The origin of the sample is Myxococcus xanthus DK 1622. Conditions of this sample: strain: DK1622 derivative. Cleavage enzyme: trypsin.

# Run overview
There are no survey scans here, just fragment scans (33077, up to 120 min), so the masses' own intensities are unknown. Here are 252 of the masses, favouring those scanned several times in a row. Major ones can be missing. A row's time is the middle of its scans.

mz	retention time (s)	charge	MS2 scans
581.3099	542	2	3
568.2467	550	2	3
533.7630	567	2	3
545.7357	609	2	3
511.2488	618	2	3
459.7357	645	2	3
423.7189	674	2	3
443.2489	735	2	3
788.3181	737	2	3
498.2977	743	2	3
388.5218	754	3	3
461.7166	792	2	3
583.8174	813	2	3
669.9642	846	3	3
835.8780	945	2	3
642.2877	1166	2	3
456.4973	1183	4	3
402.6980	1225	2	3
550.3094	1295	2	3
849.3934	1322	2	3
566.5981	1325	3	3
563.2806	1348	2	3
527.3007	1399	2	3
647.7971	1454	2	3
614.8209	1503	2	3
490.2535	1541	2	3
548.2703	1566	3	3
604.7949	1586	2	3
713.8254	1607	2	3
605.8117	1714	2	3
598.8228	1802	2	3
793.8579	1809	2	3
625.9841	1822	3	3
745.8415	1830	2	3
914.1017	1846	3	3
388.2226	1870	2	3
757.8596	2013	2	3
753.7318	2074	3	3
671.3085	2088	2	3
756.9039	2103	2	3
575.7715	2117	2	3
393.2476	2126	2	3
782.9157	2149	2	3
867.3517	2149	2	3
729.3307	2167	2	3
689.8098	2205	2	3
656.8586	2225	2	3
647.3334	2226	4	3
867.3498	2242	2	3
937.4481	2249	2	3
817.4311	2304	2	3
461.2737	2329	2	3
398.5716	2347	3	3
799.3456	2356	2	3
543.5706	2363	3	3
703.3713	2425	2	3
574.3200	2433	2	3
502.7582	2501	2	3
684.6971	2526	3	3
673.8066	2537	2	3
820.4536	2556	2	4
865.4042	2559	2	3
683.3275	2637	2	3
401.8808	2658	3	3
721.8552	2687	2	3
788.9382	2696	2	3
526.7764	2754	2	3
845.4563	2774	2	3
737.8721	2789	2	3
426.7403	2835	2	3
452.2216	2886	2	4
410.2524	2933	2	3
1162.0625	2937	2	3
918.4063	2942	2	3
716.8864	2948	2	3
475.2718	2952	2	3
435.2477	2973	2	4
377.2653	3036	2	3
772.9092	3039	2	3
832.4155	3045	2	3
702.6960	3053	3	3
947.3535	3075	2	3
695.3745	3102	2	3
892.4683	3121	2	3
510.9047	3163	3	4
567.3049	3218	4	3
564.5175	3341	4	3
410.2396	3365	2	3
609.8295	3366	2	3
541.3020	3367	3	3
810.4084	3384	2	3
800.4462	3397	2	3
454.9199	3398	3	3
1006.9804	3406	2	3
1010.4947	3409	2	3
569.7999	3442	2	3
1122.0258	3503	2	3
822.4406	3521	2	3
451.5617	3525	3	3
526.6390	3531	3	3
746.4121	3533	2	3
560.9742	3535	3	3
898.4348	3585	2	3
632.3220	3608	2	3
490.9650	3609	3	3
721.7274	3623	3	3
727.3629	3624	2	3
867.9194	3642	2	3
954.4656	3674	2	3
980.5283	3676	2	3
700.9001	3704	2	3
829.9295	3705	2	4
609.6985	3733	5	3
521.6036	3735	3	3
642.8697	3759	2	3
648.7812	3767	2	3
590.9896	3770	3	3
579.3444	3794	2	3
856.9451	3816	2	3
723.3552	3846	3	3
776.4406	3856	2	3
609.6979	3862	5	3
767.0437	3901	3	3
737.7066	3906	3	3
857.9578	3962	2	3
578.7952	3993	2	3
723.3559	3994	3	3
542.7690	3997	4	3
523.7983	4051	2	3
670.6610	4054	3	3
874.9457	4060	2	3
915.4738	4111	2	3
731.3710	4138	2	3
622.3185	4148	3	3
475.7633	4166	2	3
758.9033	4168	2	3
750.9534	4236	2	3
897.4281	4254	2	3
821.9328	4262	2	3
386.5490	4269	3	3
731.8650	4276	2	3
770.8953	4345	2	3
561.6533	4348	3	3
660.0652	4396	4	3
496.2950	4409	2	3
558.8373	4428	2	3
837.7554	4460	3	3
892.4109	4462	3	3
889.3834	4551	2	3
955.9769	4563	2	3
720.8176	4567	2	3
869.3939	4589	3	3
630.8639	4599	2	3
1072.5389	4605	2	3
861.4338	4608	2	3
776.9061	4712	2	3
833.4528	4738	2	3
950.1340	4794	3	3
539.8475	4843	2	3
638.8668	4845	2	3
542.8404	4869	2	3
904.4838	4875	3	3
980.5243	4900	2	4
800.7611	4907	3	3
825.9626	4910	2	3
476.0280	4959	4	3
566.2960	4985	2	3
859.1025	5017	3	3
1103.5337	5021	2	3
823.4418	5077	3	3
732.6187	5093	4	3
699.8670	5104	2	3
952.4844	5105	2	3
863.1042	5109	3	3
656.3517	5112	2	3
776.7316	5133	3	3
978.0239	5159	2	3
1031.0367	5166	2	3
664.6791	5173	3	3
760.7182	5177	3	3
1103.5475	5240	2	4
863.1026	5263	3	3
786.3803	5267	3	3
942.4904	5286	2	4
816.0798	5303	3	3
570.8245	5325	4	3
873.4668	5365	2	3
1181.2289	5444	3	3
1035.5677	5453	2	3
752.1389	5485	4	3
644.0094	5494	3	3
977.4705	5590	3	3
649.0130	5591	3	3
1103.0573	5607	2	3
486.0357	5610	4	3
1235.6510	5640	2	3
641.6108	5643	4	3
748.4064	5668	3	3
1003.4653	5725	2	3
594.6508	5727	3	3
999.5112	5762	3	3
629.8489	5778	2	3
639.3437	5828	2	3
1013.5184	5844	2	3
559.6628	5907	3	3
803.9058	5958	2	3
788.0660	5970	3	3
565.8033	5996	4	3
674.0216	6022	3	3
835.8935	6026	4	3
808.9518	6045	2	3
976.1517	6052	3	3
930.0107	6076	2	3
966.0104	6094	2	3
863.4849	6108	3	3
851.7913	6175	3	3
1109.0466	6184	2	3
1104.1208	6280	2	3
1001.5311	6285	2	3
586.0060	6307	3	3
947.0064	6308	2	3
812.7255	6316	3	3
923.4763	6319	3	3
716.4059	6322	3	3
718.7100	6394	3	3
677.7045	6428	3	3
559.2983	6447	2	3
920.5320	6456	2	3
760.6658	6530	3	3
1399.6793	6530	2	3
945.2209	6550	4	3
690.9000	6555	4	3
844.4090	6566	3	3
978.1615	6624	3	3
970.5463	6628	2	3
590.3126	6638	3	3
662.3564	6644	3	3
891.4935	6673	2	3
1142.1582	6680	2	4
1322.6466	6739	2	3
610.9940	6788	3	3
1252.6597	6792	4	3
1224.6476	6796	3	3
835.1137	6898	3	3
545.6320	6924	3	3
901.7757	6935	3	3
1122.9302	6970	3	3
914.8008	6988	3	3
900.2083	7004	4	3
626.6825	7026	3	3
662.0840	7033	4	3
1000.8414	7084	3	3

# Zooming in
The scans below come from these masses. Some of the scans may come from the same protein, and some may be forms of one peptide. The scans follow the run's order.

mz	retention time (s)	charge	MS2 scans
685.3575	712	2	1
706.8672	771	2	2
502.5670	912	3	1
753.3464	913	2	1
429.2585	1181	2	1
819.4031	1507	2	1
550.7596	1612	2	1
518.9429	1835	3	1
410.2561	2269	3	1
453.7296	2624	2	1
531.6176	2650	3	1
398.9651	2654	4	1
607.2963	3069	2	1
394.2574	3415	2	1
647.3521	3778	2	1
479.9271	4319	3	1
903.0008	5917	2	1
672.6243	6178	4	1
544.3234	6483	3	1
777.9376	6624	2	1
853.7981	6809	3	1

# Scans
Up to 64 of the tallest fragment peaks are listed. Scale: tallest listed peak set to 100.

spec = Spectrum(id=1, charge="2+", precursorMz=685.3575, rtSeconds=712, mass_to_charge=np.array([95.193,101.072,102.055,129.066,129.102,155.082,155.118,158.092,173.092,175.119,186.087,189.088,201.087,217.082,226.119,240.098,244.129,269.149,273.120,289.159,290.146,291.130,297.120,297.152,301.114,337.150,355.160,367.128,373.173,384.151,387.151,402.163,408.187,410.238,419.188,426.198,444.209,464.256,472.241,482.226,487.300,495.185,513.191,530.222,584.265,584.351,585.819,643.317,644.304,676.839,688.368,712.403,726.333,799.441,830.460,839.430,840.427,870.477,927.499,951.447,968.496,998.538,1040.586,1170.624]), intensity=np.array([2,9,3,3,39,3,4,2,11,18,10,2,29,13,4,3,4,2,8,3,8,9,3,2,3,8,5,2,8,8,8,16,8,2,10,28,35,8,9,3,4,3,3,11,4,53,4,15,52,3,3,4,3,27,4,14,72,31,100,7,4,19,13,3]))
Sequence: AEEGLASQPPSKR [99%]
Source protein: Long-chain-fatty-acid--CoA ligase (MXAN_3518, Q1D6L1)
Annotation: 101.072 [Q immonium] | 102.055 [E immonium] | 158.092 [y1-NH3+] | 173.092 [a2+] | 175.119 [y1+] | 201.087 [b2+] | 387.151 [b4+] | 410.238 [internal PPSK] | 482.226 [b5-H2O+] | 487.300 [y4+] | 584.351 [y5+] | 676.839 [precursor-NH3++] | 712.403 [y6+] | 799.441 [y7+] | 870.477 [y8+] | 1040.586 [y10+]
Likely also present: TDGQQPVPQENR (2+, m/z 684.83): 217.082 [b2+] | 402.163 [b4+] | 530.222 [b5+] | 643.317 [y5+] | 951.447 [b9+]

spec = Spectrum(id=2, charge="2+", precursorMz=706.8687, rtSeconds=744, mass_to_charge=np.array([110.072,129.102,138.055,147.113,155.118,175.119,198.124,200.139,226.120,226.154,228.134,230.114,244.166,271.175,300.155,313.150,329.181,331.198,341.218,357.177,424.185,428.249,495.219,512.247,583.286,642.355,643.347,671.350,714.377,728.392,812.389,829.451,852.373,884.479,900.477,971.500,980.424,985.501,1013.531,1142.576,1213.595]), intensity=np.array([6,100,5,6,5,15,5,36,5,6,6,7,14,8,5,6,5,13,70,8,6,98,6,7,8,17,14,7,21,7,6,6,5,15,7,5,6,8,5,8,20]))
Sequence: AKAEEGLASQPPSK [90%]
Source protein: Long-chain-fatty-acid--CoA ligase (MXAN_3518, Q1D6L1)
Annotation: 129.102 [y1-H2O+] | 147.113 [y1+] | 198.124 [internal QP-CO] | 200.139 [b2+] | 226.120 [internal QP] | 271.175 [b3+] | 300.155 [internal EGL] | 313.150 [internal SQP] | 329.181 [internal KAE] | 331.198 [y3+] | 428.249 [y4+] | 643.347 [y6+] | 671.350 [y13++] | 714.377 [y7+] | 884.479 [y9+] | 985.501 [b10+] | 1013.531 [y10+] | 1142.576 [y11+] | 1213.595 [y12+]

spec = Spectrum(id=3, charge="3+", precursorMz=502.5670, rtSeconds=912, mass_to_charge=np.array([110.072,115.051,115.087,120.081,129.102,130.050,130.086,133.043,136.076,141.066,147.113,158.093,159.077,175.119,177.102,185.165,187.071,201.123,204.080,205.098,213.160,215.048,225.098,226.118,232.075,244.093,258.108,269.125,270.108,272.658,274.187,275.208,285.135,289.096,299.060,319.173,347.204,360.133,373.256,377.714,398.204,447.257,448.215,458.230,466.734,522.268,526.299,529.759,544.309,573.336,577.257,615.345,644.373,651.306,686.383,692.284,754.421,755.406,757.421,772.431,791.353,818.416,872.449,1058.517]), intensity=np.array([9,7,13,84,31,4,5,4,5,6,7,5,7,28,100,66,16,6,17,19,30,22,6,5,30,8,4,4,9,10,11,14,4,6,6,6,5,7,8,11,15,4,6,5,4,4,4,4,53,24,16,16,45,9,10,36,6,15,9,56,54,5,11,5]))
Sequence: GFGGEGEDAAAPGDKK [99%]
Source protein: Sec-independent protein translocase protein TatA (tatA, Q1D854)
Annotation: 120.081 [F immonium] | 129.102 [y1-H2O+] | 130.086 [y1-NH3+] | 147.113 [y1+] | 177.102 [a2+] | 205.098 [b2+] | 226.118 [internal APG] | 244.093 [internal GGE] | 258.108 [internal DAA] | 270.108 [internal PGD] | 272.658 [y5++] | 275.208 [y2+] | 398.204 [internal PGDK] | 447.257 [y4+] | 526.299 [y5-H2O+] | 529.759 [y11++] | 544.309 [y5+] | 615.345 [y6+] | 651.306 [y14++] | 686.383 [y7+] | 757.421 [y8+] | 872.449 [y9+] | 1058.517 [y11+]
Likely also present: AC[Carbamidomethyl]QAAEVVR (2+, m/z 502.26): 175.119 [y1+] | 232.075 [b2+] | 274.187 [y2+] | 360.133 [b3+] | 373.256 [y3+] | 573.336 [y5+] | 644.373 [y6+] | 772.431 [y7+]

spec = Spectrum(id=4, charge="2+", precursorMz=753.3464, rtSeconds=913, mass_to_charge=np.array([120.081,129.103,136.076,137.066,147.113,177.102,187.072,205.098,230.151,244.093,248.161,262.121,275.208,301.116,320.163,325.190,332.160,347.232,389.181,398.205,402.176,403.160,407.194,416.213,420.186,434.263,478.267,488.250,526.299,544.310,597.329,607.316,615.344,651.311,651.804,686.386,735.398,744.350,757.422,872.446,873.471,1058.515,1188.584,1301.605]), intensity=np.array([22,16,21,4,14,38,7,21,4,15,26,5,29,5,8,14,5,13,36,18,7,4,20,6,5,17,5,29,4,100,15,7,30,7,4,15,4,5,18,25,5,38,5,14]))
The same neutral mass as scan 3, in a different charge state and at about the same time. Shared peaks include scan 3's y2+, y5+, y6+, y7+, y8+, y9+, y11+ and y14++.
Sequence: GFGGEGEDAAAPGDKK [99%]
Source protein: Sec-independent protein translocase protein TatA (tatA, Q1D854)
Annotation: 120.081 [F immonium] | 129.103 [y1-H2O+] | 147.113 [y1+] | 177.102 [a2+] | 187.072 [internal GE] | 205.098 [b2+] | 244.093 [internal GGE] | 262.121 [b3+] | 275.208 [y2+] | 301.116 [internal GGEG] | 398.205 [internal PGDK] | 526.299 [y5-H2O+] | 544.310 [y5+] | 597.329 [y6-H2O+] | 615.344 [y6+] | 651.311 [y14++] | 686.386 [y7+] | 744.350 [precursor-H2O++] | 757.422 [y8+] | 872.446 [y9+] | 1058.515 [y11+] | 1301.605 [y14+]

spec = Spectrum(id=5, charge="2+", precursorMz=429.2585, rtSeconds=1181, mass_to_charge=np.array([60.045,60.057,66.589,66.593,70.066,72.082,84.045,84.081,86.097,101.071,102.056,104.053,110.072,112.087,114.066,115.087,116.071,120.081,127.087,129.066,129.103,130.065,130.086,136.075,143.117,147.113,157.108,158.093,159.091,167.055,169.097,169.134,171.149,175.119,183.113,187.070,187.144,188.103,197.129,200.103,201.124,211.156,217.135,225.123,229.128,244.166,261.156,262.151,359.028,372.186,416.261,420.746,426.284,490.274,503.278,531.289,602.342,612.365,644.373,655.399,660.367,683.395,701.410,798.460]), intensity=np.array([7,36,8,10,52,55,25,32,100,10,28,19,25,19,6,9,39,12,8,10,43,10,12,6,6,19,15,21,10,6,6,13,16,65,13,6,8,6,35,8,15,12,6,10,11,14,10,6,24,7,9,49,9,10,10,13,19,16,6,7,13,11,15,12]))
Sequence: RVVAWAR [99%]
Source protein: Long-chain-fatty-acid--CoA ligase (MXAN_3518, Q1D6L1)
Annotation: 72.082 [V immonium] | 112.087 [R-NH3 immonium] | 157.108 [y1-H2O+] | 158.093 [y1-NH3+] | 159.091 [W immonium] | 175.119 [y1+] | 229.128 [y2-NH3+] | 420.746 [precursor-NH3++] | 426.284 [b4+] | 503.278 [y4+] | 602.342 [y5+] | 612.365 [b5+] | 683.395 [b6+] | 701.410 [y6+]

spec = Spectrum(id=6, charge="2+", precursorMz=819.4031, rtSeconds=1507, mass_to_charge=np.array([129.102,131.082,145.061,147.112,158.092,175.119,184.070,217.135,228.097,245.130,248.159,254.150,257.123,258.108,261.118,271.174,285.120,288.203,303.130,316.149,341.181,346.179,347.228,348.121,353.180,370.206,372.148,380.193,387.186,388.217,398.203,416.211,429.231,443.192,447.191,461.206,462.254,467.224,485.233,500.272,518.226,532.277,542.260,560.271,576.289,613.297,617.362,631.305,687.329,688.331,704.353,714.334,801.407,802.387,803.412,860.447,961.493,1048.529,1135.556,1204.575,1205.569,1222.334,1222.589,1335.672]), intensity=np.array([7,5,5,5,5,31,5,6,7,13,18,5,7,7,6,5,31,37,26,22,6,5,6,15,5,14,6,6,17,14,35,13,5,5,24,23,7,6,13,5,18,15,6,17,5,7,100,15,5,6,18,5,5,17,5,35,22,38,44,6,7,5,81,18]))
Sequence: GSGTLSSSTGVQNDVTK [99%]
Source protein: Sec-independent protein translocase protein TatA (tatA, Q1D854)
Annotation: 129.102 [y1-H2O+] | 145.061 [b2+] | 147.112 [y1+] | 184.070 [b3-H2O+] | 248.159 [y2+] | 285.120 [b4-H2O+] | 303.130 [b4+] | 316.149 [internal DVT] | 347.228 [y3+] | 388.217 [a5+] | 398.203 [b5-H2O+] | 416.211 [b5+] | 462.254 [y4+] | 485.233 [b6-H2O+] | 576.289 [y5+] | 687.329 [y6-NH3+] | 704.353 [y6+] | 803.412 [y7+] | 860.447 [y8+] | 961.493 [y9+] | 1048.529 [y10+] | 1135.556 [y11+] | 1204.575 [y12-H2O+] | 1205.569 [y12-NH3+] | 1222.589 [y12+] | 1335.672 [y13+]

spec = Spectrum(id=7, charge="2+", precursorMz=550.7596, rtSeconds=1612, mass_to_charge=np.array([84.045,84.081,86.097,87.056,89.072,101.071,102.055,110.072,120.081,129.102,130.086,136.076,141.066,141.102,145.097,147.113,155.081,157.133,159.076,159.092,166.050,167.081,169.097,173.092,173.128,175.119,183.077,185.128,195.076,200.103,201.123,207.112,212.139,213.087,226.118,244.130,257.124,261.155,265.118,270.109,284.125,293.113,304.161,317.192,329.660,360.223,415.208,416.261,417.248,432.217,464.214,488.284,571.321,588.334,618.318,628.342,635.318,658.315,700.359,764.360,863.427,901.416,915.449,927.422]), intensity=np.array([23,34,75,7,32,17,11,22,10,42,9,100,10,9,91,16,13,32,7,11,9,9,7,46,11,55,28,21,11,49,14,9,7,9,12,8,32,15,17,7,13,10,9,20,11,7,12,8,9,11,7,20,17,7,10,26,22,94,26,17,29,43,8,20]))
Sequence: AQGWPEDAAR [99%]
Source protein: Long-chain-fatty-acid--CoA ligase (MXAN_3518, Q1D6L1)
Annotation: 84.045 [E-H2O immonium] | 101.071 [Q immonium] | 102.055 [E immonium] | 159.092 [W immonium] | 175.119 [y1+] | 183.077 [b2-NH3+] | 200.103 [b2+] | 257.124 [b3+] | 317.192 [y3+] | 329.660 [y6++] | 432.217 [y4+] | 658.315 [y6+] | 901.416 [y8+]

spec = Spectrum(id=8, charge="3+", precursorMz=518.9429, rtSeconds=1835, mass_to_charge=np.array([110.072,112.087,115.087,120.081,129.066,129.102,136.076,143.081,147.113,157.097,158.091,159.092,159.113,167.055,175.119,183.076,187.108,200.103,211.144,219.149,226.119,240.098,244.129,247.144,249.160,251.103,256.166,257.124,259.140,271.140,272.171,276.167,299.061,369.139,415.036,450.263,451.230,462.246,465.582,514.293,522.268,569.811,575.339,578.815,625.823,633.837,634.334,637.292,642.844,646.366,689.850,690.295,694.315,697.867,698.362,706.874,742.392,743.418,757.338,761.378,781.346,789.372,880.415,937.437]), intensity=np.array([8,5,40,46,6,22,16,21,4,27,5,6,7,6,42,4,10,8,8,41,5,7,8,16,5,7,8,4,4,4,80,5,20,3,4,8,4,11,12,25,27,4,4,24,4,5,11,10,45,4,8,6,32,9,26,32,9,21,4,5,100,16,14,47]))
Sequence: AAQQEQRPALWTR [99%]
Source protein: Long-chain-fatty-acid--CoA ligase (MXAN_3518, Q1D6L1)
Annotation: 112.087 [R-NH3 immonium] | 115.087 [a2+] | 143.081 [b2+] | 158.091 [y1-NH3+] | 159.092 [W immonium] | 175.119 [y1+] | 259.140 [y2-NH3+] | 271.140 [b3+] | 276.167 [y2+] | 450.263 [y7++] | 462.246 [y3+] | 514.293 [y8++] | 569.811 [y9-H2O++] | 578.815 [y9++] | 633.837 [y10-H2O++] | 634.334 [y10-NH3++] | 642.844 [y10++] | 646.366 [y5+] | 697.867 [y11-H2O++] | 698.362 [y11-NH3++] | 706.874 [y11++] | 742.392 [y12++] | 743.418 [y6+]

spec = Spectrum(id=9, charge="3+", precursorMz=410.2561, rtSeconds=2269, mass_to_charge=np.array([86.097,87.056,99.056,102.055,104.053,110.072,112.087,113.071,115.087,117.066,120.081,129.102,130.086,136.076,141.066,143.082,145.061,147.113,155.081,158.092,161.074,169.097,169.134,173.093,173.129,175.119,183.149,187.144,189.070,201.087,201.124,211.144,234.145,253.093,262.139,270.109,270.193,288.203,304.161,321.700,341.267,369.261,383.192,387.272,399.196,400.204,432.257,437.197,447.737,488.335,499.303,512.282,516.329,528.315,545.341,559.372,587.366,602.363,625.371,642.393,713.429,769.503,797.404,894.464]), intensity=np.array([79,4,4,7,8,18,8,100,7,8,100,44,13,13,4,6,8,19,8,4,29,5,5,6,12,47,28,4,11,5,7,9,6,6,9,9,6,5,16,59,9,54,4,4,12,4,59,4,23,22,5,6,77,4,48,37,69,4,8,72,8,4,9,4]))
Sequence: RLVFAPLKER [99%]
Source protein: Long-chain-fatty-acid--CoA ligase (MXAN_3518, Q1D6L1)
Annotation: 86.097 [L/I immonium] | 102.055 [E immonium] | 112.087 [R-NH3 immonium] | 120.081 [F immonium] | 158.092 [y1-NH3+] | 169.097 [internal AP] | 175.119 [y1+] | 183.149 [internal PL-CO] | 211.144 [internal PL] | 270.193 [b2+] | 304.161 [y2+] | 321.700 [y5++] | 341.267 [a3+] | 369.261 [b3+] | 432.257 [y3+] | 488.335 [a4+] | 499.303 [b4-NH3+] | 516.329 [b4+] | 528.315 [y4-NH3+] | 545.341 [y4+] | 559.372 [a5+] | 587.366 [b5+] | 625.371 [y5-NH3+] | 642.393 [y5+] | 713.429 [y6+]

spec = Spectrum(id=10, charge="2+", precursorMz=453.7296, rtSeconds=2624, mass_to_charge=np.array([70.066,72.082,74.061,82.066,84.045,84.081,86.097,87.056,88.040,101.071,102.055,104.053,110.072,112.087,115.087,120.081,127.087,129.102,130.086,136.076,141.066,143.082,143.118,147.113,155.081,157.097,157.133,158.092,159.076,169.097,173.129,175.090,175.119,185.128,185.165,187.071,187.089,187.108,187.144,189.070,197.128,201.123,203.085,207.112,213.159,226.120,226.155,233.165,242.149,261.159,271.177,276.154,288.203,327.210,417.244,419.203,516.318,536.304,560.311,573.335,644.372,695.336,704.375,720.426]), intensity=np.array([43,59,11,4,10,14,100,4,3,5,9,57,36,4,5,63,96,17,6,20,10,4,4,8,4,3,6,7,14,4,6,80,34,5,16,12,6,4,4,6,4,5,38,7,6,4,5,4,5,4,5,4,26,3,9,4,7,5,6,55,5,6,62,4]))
Sequence: AMMGVELR [99%]
Source protein: Long-chain-fatty-acid--CoA ligase (MXAN_3518, Q1D6L1)
Annotation: 72.082 [V immonium] | 84.045 [E-H2O immonium] | 86.097 [L/I immonium] | 102.055 [E immonium] | 104.053 [M immonium] | 112.087 [R-NH3 immonium] | 129.102 [internal GV-CO] | 157.097 [internal GV] | 158.092 [y1-NH3+] | 175.090 [a2+] | 175.119 [y1+] | 189.070 [internal MG] | 203.085 [b2+] | 271.177 [y2-NH3+] | 288.203 [y2+] | 417.244 [y3+] | 516.318 [y4+] | 573.335 [y5+] | 704.375 [y6+]

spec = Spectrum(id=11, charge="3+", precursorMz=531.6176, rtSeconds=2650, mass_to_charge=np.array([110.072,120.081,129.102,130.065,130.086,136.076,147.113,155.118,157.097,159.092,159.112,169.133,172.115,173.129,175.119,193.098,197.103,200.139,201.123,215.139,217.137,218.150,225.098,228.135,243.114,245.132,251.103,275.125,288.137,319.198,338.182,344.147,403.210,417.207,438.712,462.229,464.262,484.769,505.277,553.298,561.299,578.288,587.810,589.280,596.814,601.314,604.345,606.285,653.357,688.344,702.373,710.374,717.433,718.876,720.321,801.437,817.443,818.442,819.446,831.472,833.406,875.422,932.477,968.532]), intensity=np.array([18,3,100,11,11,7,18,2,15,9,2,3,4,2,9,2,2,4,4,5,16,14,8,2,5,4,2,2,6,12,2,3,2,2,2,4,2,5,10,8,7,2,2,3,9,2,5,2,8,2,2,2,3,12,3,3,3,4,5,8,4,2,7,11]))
Sequence: GVMLSHHNLVWTAK [99%]
Source protein: Long-chain-fatty-acid--CoA ligase (MXAN_3518, Q1D6L1)
Annotation: 110.072 [H immonium] | 129.102 [a2+] | 130.086 [y1-NH3+] | 147.113 [y1+] | 157.097 [b2+] | 159.092 [W immonium] | 197.103 [internal SH-CO] | 200.139 [y2-H2O+] | 201.123 [y2-NH3+] | 217.137 [internal ML-CO] | 218.150 [y2+] | 225.098 [internal SH] | 228.135 [internal NL] | 245.132 [internal ML] | 275.125 [internal HH] | 288.137 [b3+] | 319.198 [y3+] | 338.182 [internal LSH] | 438.712 [b8++] | 464.262 [internal HNLV] | 484.769 [y8++] | 505.277 [y4+] | 553.298 [y9++] | 587.810 [y10-H2O++] | 596.814 [y10++] | 604.345 [y5+] | 653.357 [y11++] | 688.344 [b12++] | 717.433 [y6+] | 718.876 [y12++] | 831.472 [y7+] | 968.532 [y8+]

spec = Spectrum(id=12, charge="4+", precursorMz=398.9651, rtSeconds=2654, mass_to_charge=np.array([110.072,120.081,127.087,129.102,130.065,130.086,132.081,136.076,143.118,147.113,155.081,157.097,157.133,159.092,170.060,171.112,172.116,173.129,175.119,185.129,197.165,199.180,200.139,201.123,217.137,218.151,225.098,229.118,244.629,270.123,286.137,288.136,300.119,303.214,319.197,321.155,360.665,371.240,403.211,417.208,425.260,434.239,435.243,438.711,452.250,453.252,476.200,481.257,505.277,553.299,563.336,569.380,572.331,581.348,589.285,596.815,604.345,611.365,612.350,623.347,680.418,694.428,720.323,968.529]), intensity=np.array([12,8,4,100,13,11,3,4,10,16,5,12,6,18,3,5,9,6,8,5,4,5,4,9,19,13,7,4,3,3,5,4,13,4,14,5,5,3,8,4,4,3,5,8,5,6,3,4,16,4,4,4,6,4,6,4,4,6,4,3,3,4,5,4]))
Same neutral mass as scan 11, at another charge and at about the same time. Recurring here: scan 11's y1+, y2+, y3+, y4+, y5+, y8+, y9++ and y10++.
Sequence: GVMLSHHNLVWTAK [99%]
Source protein: Long-chain-fatty-acid--CoA ligase (MXAN_3518, Q1D6L1)
Annotation: 110.072 [H immonium] | 129.102 [a2+] | 130.086 [y1-NH3+] | 147.113 [y1+] | 157.097 [b2+] | 159.092 [W immonium] | 200.139 [y2-H2O+] | 201.123 [y2-NH3+] | 218.151 [y2+] | 225.098 [internal SH] | 244.629 [y4-NH3++] | 288.136 [b3+] | 319.197 [y3+] | 438.711 [b8++] | 476.200 [internal SHHN] | 505.277 [y4+] | 553.299 [y9++] | 596.815 [y10++] | 604.345 [y5+] | 968.529 [y8+]

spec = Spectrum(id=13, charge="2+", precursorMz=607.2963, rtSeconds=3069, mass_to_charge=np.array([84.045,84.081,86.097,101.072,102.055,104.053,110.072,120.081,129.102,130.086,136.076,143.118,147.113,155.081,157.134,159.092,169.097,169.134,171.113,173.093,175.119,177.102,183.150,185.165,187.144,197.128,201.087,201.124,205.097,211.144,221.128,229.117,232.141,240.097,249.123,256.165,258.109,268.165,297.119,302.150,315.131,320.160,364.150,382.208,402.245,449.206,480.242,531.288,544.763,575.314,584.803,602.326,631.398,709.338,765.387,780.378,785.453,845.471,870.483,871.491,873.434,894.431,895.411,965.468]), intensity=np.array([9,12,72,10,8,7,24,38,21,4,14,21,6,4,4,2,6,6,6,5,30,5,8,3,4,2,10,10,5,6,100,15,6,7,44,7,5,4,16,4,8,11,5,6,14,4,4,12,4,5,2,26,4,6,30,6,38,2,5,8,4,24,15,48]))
Sequence: TFAEYAEGLGR [99%]
Source protein: DUF3592 domain-containing protein (MXAN_3887, Q1D5K6)
Annotation: 84.045 [E-H2O immonium] | 86.097 [L/I immonium] | 102.055 [E immonium] | 120.081 [F immonium] | 136.076 [Y immonium] | 143.118 [internal GL-CO] | 171.113 [internal GL] | 173.093 [internal AE-CO] | 175.119 [y1+] | 201.087 [internal AE] | 221.128 [a2+] | 232.141 [y2+] | 240.097 [internal AEG-H2O] | 249.123 [b2+] | 258.109 [internal AEG] | 302.150 [b3-H2O+] | 320.160 [b3+] | 364.150 [internal AEY] | 402.245 [y4+] | 449.206 [b4+] | 531.288 [y5+] | 602.326 [y6+] | 765.387 [y7+] | 894.431 [y8+] | 965.468 [y9+]

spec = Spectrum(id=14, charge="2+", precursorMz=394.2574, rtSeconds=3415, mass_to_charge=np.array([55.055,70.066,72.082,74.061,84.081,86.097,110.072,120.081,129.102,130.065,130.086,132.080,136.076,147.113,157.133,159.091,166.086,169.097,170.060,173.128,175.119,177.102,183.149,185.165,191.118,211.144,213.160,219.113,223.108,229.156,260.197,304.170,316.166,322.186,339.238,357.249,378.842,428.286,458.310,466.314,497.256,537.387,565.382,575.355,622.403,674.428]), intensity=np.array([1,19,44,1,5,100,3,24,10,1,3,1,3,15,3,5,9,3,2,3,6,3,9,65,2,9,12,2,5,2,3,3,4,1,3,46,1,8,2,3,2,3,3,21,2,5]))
Sequence: LVFAPLK [99%]
Source protein: Long-chain-fatty-acid--CoA ligase (MXAN_3518, Q1D6L1)
Annotation: 70.066 [P immonium] | 72.082 [V immonium] | 84.081 [K-NH3 immonium] | 86.097 [L/I immonium] | 120.081 [F immonium] | 129.102 [y1-H2O+] | 130.086 [y1-NH3+] | 147.113 [y1+] | 169.097 [internal AP] | 183.149 [internal PL-CO] | 185.165 [a2+] | 191.118 [internal FA-CO] | 211.144 [internal PL] | 213.160 [b2+] | 219.113 [internal FA] | 260.197 [y2+] | 316.166 [internal FAP] | 339.238 [y3-H2O+] | 357.249 [y3+] | 428.286 [y4+] | 575.355 [y5+] | 674.428 [y6+]

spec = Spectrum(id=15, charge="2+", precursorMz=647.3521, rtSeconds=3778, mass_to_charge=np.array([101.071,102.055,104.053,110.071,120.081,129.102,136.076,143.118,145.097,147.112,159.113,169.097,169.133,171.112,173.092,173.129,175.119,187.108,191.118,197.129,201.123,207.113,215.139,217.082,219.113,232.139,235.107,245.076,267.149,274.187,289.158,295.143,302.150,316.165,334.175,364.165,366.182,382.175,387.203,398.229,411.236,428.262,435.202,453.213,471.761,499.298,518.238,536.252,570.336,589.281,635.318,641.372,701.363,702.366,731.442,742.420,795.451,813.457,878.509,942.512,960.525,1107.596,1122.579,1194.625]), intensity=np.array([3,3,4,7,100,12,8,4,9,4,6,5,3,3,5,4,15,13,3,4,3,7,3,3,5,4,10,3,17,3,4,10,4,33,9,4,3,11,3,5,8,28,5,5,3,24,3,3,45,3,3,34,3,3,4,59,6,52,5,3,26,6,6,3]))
Sequence: VSFFATAAAPVGR [99%]
Source protein: Long-chain-fatty-acid--CoA ligase (MXAN_3518, Q1D6L1)
Annotation: 120.081 [F immonium] | 145.097 [internal AT-CO] | 159.113 [a2+] | 169.097 [b2-H2O+] | 169.133 [internal PV-CO] | 173.092 [internal AT] | 175.119 [y1+] | 187.108 [b2+] | 191.118 [internal FA-CO] | 197.129 [internal PV] | 207.113 [internal SF-CO] | 219.113 [internal FA] | 232.139 [y2+] | 235.107 [internal SF] | 267.149 [internal FF-CO] | 295.143 [internal FF] | 316.165 [b3-H2O+] | 334.175 [b3+] | 364.165 [internal SFF-H2O] | 366.182 [internal FFA] | 382.175 [internal SFF] | 398.229 [y9-H2O++] | 411.236 [y4-NH3+] | 428.262 [y4+] | 453.213 [internal SFFA] | 471.761 [y10-H2O++] | 499.298 [y5+] | 570.336 [y6+] | 635.318 [b6-H2O+] | 641.372 [y7+] | 742.420 [y8+] | 795.451 [y9-H2O+] | 813.457 [y9+] | 942.512 [y10-H2O+] | 960.525 [y10+] | 1107.596 [y11+] | 1194.625 [y12+]

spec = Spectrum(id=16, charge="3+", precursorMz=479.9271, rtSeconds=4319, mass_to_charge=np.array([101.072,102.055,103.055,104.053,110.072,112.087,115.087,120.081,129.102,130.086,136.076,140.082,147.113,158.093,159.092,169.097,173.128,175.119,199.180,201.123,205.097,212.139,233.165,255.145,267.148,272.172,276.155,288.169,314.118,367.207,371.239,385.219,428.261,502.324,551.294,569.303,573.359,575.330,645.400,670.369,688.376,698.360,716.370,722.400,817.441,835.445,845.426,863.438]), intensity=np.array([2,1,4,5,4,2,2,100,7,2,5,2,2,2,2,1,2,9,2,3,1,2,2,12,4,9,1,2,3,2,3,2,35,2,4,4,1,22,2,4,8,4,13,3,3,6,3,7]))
Sequence: EVRPSFFFGVPR [99%]
Source protein: Long-chain-fatty-acid--CoA ligase (MXAN_3518, Q1D6L1)
Annotation: 102.055 [a1+] | 112.087 [R-NH3 immonium] | 120.081 [F immonium] | 158.093 [y1-NH3+] | 175.119 [y1+] | 201.123 [a2+] | 205.097 [internal FG] | 255.145 [y2-NH3+] | 272.172 [y2+] | 288.169 [y5++] | 367.207 [b3-H2O+] | 371.239 [y3+] | 385.219 [b3+] | 428.261 [y4+] | 551.294 [b5-H2O+] | 569.303 [b5+] | 575.330 [y5+] | 688.376 [a6+] | 698.360 [b6-H2O+] | 716.370 [b6+] | 722.400 [y6+] | 835.445 [a7+] | 845.426 [b7-H2O+] | 863.438 [b7+]

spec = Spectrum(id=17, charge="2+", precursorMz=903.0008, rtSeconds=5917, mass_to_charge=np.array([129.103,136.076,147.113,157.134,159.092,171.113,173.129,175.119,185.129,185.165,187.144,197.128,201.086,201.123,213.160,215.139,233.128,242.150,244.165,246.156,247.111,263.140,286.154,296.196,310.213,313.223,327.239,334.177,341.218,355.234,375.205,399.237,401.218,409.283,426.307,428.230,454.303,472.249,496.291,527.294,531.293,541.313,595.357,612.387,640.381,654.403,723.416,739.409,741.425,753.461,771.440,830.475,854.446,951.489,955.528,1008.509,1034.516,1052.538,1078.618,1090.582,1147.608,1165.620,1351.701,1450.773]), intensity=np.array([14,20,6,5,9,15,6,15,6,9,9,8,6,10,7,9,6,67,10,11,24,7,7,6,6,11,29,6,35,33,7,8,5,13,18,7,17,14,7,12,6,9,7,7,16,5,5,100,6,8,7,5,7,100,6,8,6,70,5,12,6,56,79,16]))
Sequence: LGALVWLTPDGPLPEAR [99%]
Source protein: DUF3592 domain-containing protein (MXAN_3887, Q1D5K6)
Annotation: 157.134 [internal AL-CO] | 159.092 [W immonium] | 171.113 [b2+] | 175.119 [y1+] | 185.129 [internal AL] | 185.165 [internal LV-CO] | 187.144 [internal LT-CO] | 197.128 [internal LT-H2O] | 201.086 [internal EA] | 213.160 [internal LV] | 215.139 [internal LT] | 242.150 [b3+] | 246.156 [y2+] | 286.154 [internal VW] | 327.239 [a4+] | 341.218 [internal GALV] | 355.234 [b4+] | 399.237 [internal LVW] | 401.218 [internal WLT] | 426.307 [a5+] | 454.303 [b5+] | 472.249 [y4+] | 612.387 [a6+] | 640.381 [b6+] | 739.409 [y7+] | 753.461 [b7+] | 951.489 [y9+] | 1052.538 [y10+] | 1147.608 [y11-H2O+] | 1165.620 [y11+] | 1351.701 [y12+] | 1450.773 [y13+]

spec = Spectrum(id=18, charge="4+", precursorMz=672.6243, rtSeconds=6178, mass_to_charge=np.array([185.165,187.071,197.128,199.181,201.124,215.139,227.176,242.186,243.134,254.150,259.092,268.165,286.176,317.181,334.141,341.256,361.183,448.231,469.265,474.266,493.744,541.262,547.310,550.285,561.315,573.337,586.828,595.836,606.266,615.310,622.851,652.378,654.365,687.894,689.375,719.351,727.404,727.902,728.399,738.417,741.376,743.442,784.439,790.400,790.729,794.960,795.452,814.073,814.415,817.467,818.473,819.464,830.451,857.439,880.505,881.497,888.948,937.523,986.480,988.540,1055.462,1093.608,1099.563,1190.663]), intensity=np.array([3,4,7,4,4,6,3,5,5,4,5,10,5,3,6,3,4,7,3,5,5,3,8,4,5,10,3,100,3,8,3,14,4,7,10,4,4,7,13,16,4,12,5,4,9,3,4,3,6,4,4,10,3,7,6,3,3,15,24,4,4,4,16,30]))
Sequence: KTSPSNIEELLTALPGVGHAVVLGER [99%]
Source protein: Long-chain-fatty-acid--CoA ligase (MXAN_3518, Q1D6L1)
Annotation: 187.071 [internal GE] | 197.128 [internal LT-H2O] | 199.181 [internal LL-CO] | 215.139 [internal LT] | 227.176 [internal LL] | 243.134 [internal IE] | 254.150 [internal PGV] | 259.092 [internal EE] | 268.165 [internal LPG] | 286.176 [internal LTA] | 317.181 [b3+] | 361.183 [y3+] | 448.231 [internal PGVGH] | 469.265 [y9++] | 474.266 [y4+] | 493.744 [b9++] | 541.262 [internal PSNIE] | 547.310 [y11++] | 550.285 [b10++] | 573.337 [y5+] | 586.828 [y12-H2O++] | 595.836 [y12++] | 615.310 [b6+] | 652.378 [y13++] | 687.894 [y14++] | 728.399 [b7+] | 738.417 [y15++] | 743.442 [y7+] | 794.960 [y16++] | 795.452 [b24+++] | 857.439 [b8+] | 880.505 [y8+] | 937.523 [y9+] | 986.480 [b9+] | 1093.608 [y11+] | 1099.563 [b10+] | 1190.663 [y12+]

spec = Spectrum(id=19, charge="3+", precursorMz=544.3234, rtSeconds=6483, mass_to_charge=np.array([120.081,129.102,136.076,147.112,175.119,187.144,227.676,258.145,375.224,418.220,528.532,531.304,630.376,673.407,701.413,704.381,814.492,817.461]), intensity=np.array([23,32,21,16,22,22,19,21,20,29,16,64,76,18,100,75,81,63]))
Sequence: RNFLVALLTLDVEK [99%]
Source protein: Long-chain-fatty-acid--CoA ligase (MXAN_3518, Q1D6L1)
Annotation: 120.081 [F immonium] | 129.102 [y1-H2O+] | 147.112 [y1+] | 258.145 [y2-H2O+] | 375.224 [y3+] | 418.220 [b3+] | 531.304 [b4+] | 630.376 [b5+] | 701.413 [b6+] | 704.381 [y6+] | 814.492 [b7+] | 817.461 [y7+]

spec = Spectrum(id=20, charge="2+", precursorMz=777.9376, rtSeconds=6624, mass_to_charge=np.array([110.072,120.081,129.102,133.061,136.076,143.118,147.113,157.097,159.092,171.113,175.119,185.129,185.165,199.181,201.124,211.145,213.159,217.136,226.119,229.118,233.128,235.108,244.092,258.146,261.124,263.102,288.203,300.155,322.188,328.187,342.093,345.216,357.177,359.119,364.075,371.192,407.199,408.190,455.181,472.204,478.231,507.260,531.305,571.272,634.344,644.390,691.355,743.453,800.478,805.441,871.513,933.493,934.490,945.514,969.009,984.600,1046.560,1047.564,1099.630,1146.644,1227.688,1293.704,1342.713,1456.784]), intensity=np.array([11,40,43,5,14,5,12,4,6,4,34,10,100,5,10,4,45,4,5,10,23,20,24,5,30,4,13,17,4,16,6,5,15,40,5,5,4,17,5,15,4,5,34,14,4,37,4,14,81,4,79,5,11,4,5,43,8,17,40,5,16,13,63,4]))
Sequence: VIDQDLAGVLGWLR [99%]
Source protein: DUF3592 domain-containing protein (MXAN_3887, Q1D5K6)
Annotation: 129.102 [internal GV-CO] | 143.118 [internal LG-CO] | 157.097 [internal GV] | 159.092 [W immonium] | 171.113 [internal LG] | 175.119 [y1+] | 185.129 [internal LA] | 185.165 [a2+] | 201.124 [internal ID-CO] | 213.159 [b2+] | 229.118 [internal ID] | 244.092 [internal DQ] | 288.203 [y2+] | 300.155 [internal DLA] | 328.187 [b3+] | 357.177 [internal IDQ] | 359.119 [internal DQD] | 472.204 [internal IDQD] | 531.305 [y4+] | 571.272 [b5+] | 644.390 [y5+] | 743.453 [y6+] | 800.478 [y7+] | 871.513 [y8+] | 984.600 [y9+] | 1099.630 [y10+] | 1227.688 [y11+] | 1342.713 [y12+]

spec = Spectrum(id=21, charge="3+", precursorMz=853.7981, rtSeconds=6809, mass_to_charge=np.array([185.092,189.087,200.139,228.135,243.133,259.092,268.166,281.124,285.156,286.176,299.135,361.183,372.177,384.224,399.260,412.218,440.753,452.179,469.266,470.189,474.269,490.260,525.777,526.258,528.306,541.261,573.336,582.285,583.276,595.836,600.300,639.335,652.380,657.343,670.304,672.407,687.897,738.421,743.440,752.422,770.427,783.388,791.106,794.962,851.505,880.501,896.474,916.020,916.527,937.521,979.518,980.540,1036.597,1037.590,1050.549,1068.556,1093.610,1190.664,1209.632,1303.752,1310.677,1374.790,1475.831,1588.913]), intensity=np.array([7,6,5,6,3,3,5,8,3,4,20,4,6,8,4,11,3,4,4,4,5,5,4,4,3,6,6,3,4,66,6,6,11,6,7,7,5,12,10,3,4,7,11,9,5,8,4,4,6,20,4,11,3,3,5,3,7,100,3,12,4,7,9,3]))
Relative to scan 18, the neutral mass is about 128.10 Da lighter. The peaks in common include scan 18's y9++, y11+, y12+, y12++, y13++, y14++, y15++ and y16++. Moved by the same mass: scan 18's b3+ to 189.087 (b2+ here), b7+ to 600.300 (b6+ here).
Sequence: TSPSNIEELLTALPGVGHAVVLGER [99%]
Source protein: Long-chain-fatty-acid--CoA ligase (MXAN_3518, Q1D6L1)
Annotation: 185.092 [internal SP] | 189.087 [b2+] | 200.139 [internal NI-CO] | 228.135 [internal NI] | 243.133 [internal IE] | 259.092 [internal EE] | 268.166 [internal LPG] | 281.124 [internal PSN-H2O] | 286.176 [internal LTA] | 299.135 [internal PSN] | 361.183 [y3+] | 372.177 [internal IEE] | 399.260 [internal LLTA] | 412.218 [internal PSNI] | 440.753 [y8++] | 469.266 [y9++] | 470.189 [b5-NH3+] | 474.269 [y4+] | 541.261 [internal PSNIE] | 573.336 [y5+] | 582.285 [b6-H2O+] | 583.276 [b6-NH3+] | 595.836 [y12++] | 600.300 [b6+] | 652.380 [y13++] | 670.304 [internal PSNIEE] | 672.407 [y6+] | 687.897 [y14++] | 738.421 [y15++] | 743.440 [y7+] | 791.106 [y23+++] | 794.962 [y16++] | 851.505 [y17++] | 880.501 [y8+] | 916.020 [y18++] | 916.527 [y18++ 13C] | 937.521 [y9+] | 980.540 [y19++] | 1036.597 [y10+] | 1093.610 [y11+] | 1190.664 [y12+] | 1303.752 [y13+] | 1374.790 [y14+] | 1475.831 [y15+] | 1588.913 [y16+]

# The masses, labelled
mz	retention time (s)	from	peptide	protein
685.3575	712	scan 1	AEEGLASQPPSKR	Long-chain-fatty-acid--CoA ligase (Q1D6L1)
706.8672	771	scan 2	AKAEEGLASQPPSK	Long-chain-fatty-acid--CoA ligase (Q1D6L1)
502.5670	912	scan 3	GFGGEGEDAAAPGDKK	tatA
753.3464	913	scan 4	GFGGEGEDAAAPGDKK	tatA
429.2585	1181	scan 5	RVVAWAR	Long-chain-fatty-acid--CoA ligase (Q1D6L1)
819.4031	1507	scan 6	GSGTLSSSTGVQNDVTK	tatA
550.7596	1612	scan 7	AQGWPEDAAR	Long-chain-fatty-acid--CoA ligase (Q1D6L1)
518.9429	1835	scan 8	AAQQEQRPALWTR	Long-chain-fatty-acid--CoA ligase (Q1D6L1)
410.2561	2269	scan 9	RLVFAPLKER	Long-chain-fatty-acid--CoA ligase (Q1D6L1)
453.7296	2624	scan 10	AMMGVELR	Long-chain-fatty-acid--CoA ligase (Q1D6L1)
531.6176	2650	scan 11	GVMLSHHNLVWTAK	Long-chain-fatty-acid--CoA ligase (Q1D6L1)
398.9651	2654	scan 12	GVMLSHHNLVWTAK	Long-chain-fatty-acid--CoA ligase (Q1D6L1)
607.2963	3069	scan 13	TFAEYAEGLGR	DUF3592 domain-containing protein (Q1D5K6)
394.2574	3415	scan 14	LVFAPLK	Long-chain-fatty-acid--CoA ligase (Q1D6L1)
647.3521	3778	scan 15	VSFFATAAAPVGR	Long-chain-fatty-acid--CoA ligase (Q1D6L1)
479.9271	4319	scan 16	EVRPSFFFGVPR	Long-chain-fatty-acid--CoA ligase (Q1D6L1)
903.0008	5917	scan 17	LGALVWLTPDGPLPEAR	DUF3592 domain-containing protein (Q1D5K6)
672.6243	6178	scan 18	KTSPSNIEELLTALPGVGHAVVLGER	Long-chain-fatty-acid--CoA ligase (Q1D6L1)
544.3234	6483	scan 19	RNFLVALLTLDVEK	Long-chain-fatty-acid--CoA ligase (Q1D6L1)
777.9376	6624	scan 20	VIDQDLAGVLGWLR	DUF3592 domain-containing protein (Q1D5K6)
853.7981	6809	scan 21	TSPSNIEELLTALPGVGHAVVLGER	Long-chain-fatty-acid--CoA ligase (Q1D6L1)

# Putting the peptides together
- Scans 1, 2, 5, 7, 8, 9, 10, 11, 12, 14, 15, 16, 18, 19 and 21: 14 peptides of Long-chain-fatty-acid--CoA ligase (MXAN_3518, Q1D6L1). These scans cover residues 27-39, 204-217, 274-285, 292-313, 342-351, 357-369, 411-418, 483-522 and 529-538 of its 618 residues.
- Scans 3, 4 and 6: 2 peptides of Sec-independent protein translocase protein TatA (tatA, Q1D854). These scans cover residues 52-84 of its 92 residues.
- Scans 13, 17 and 20: 3 peptides of DUF3592 domain-containing protein (MXAN_3887, Q1D5K6). These scans cover residues 102-112, 176-192 and 241-254 of its 254 residues.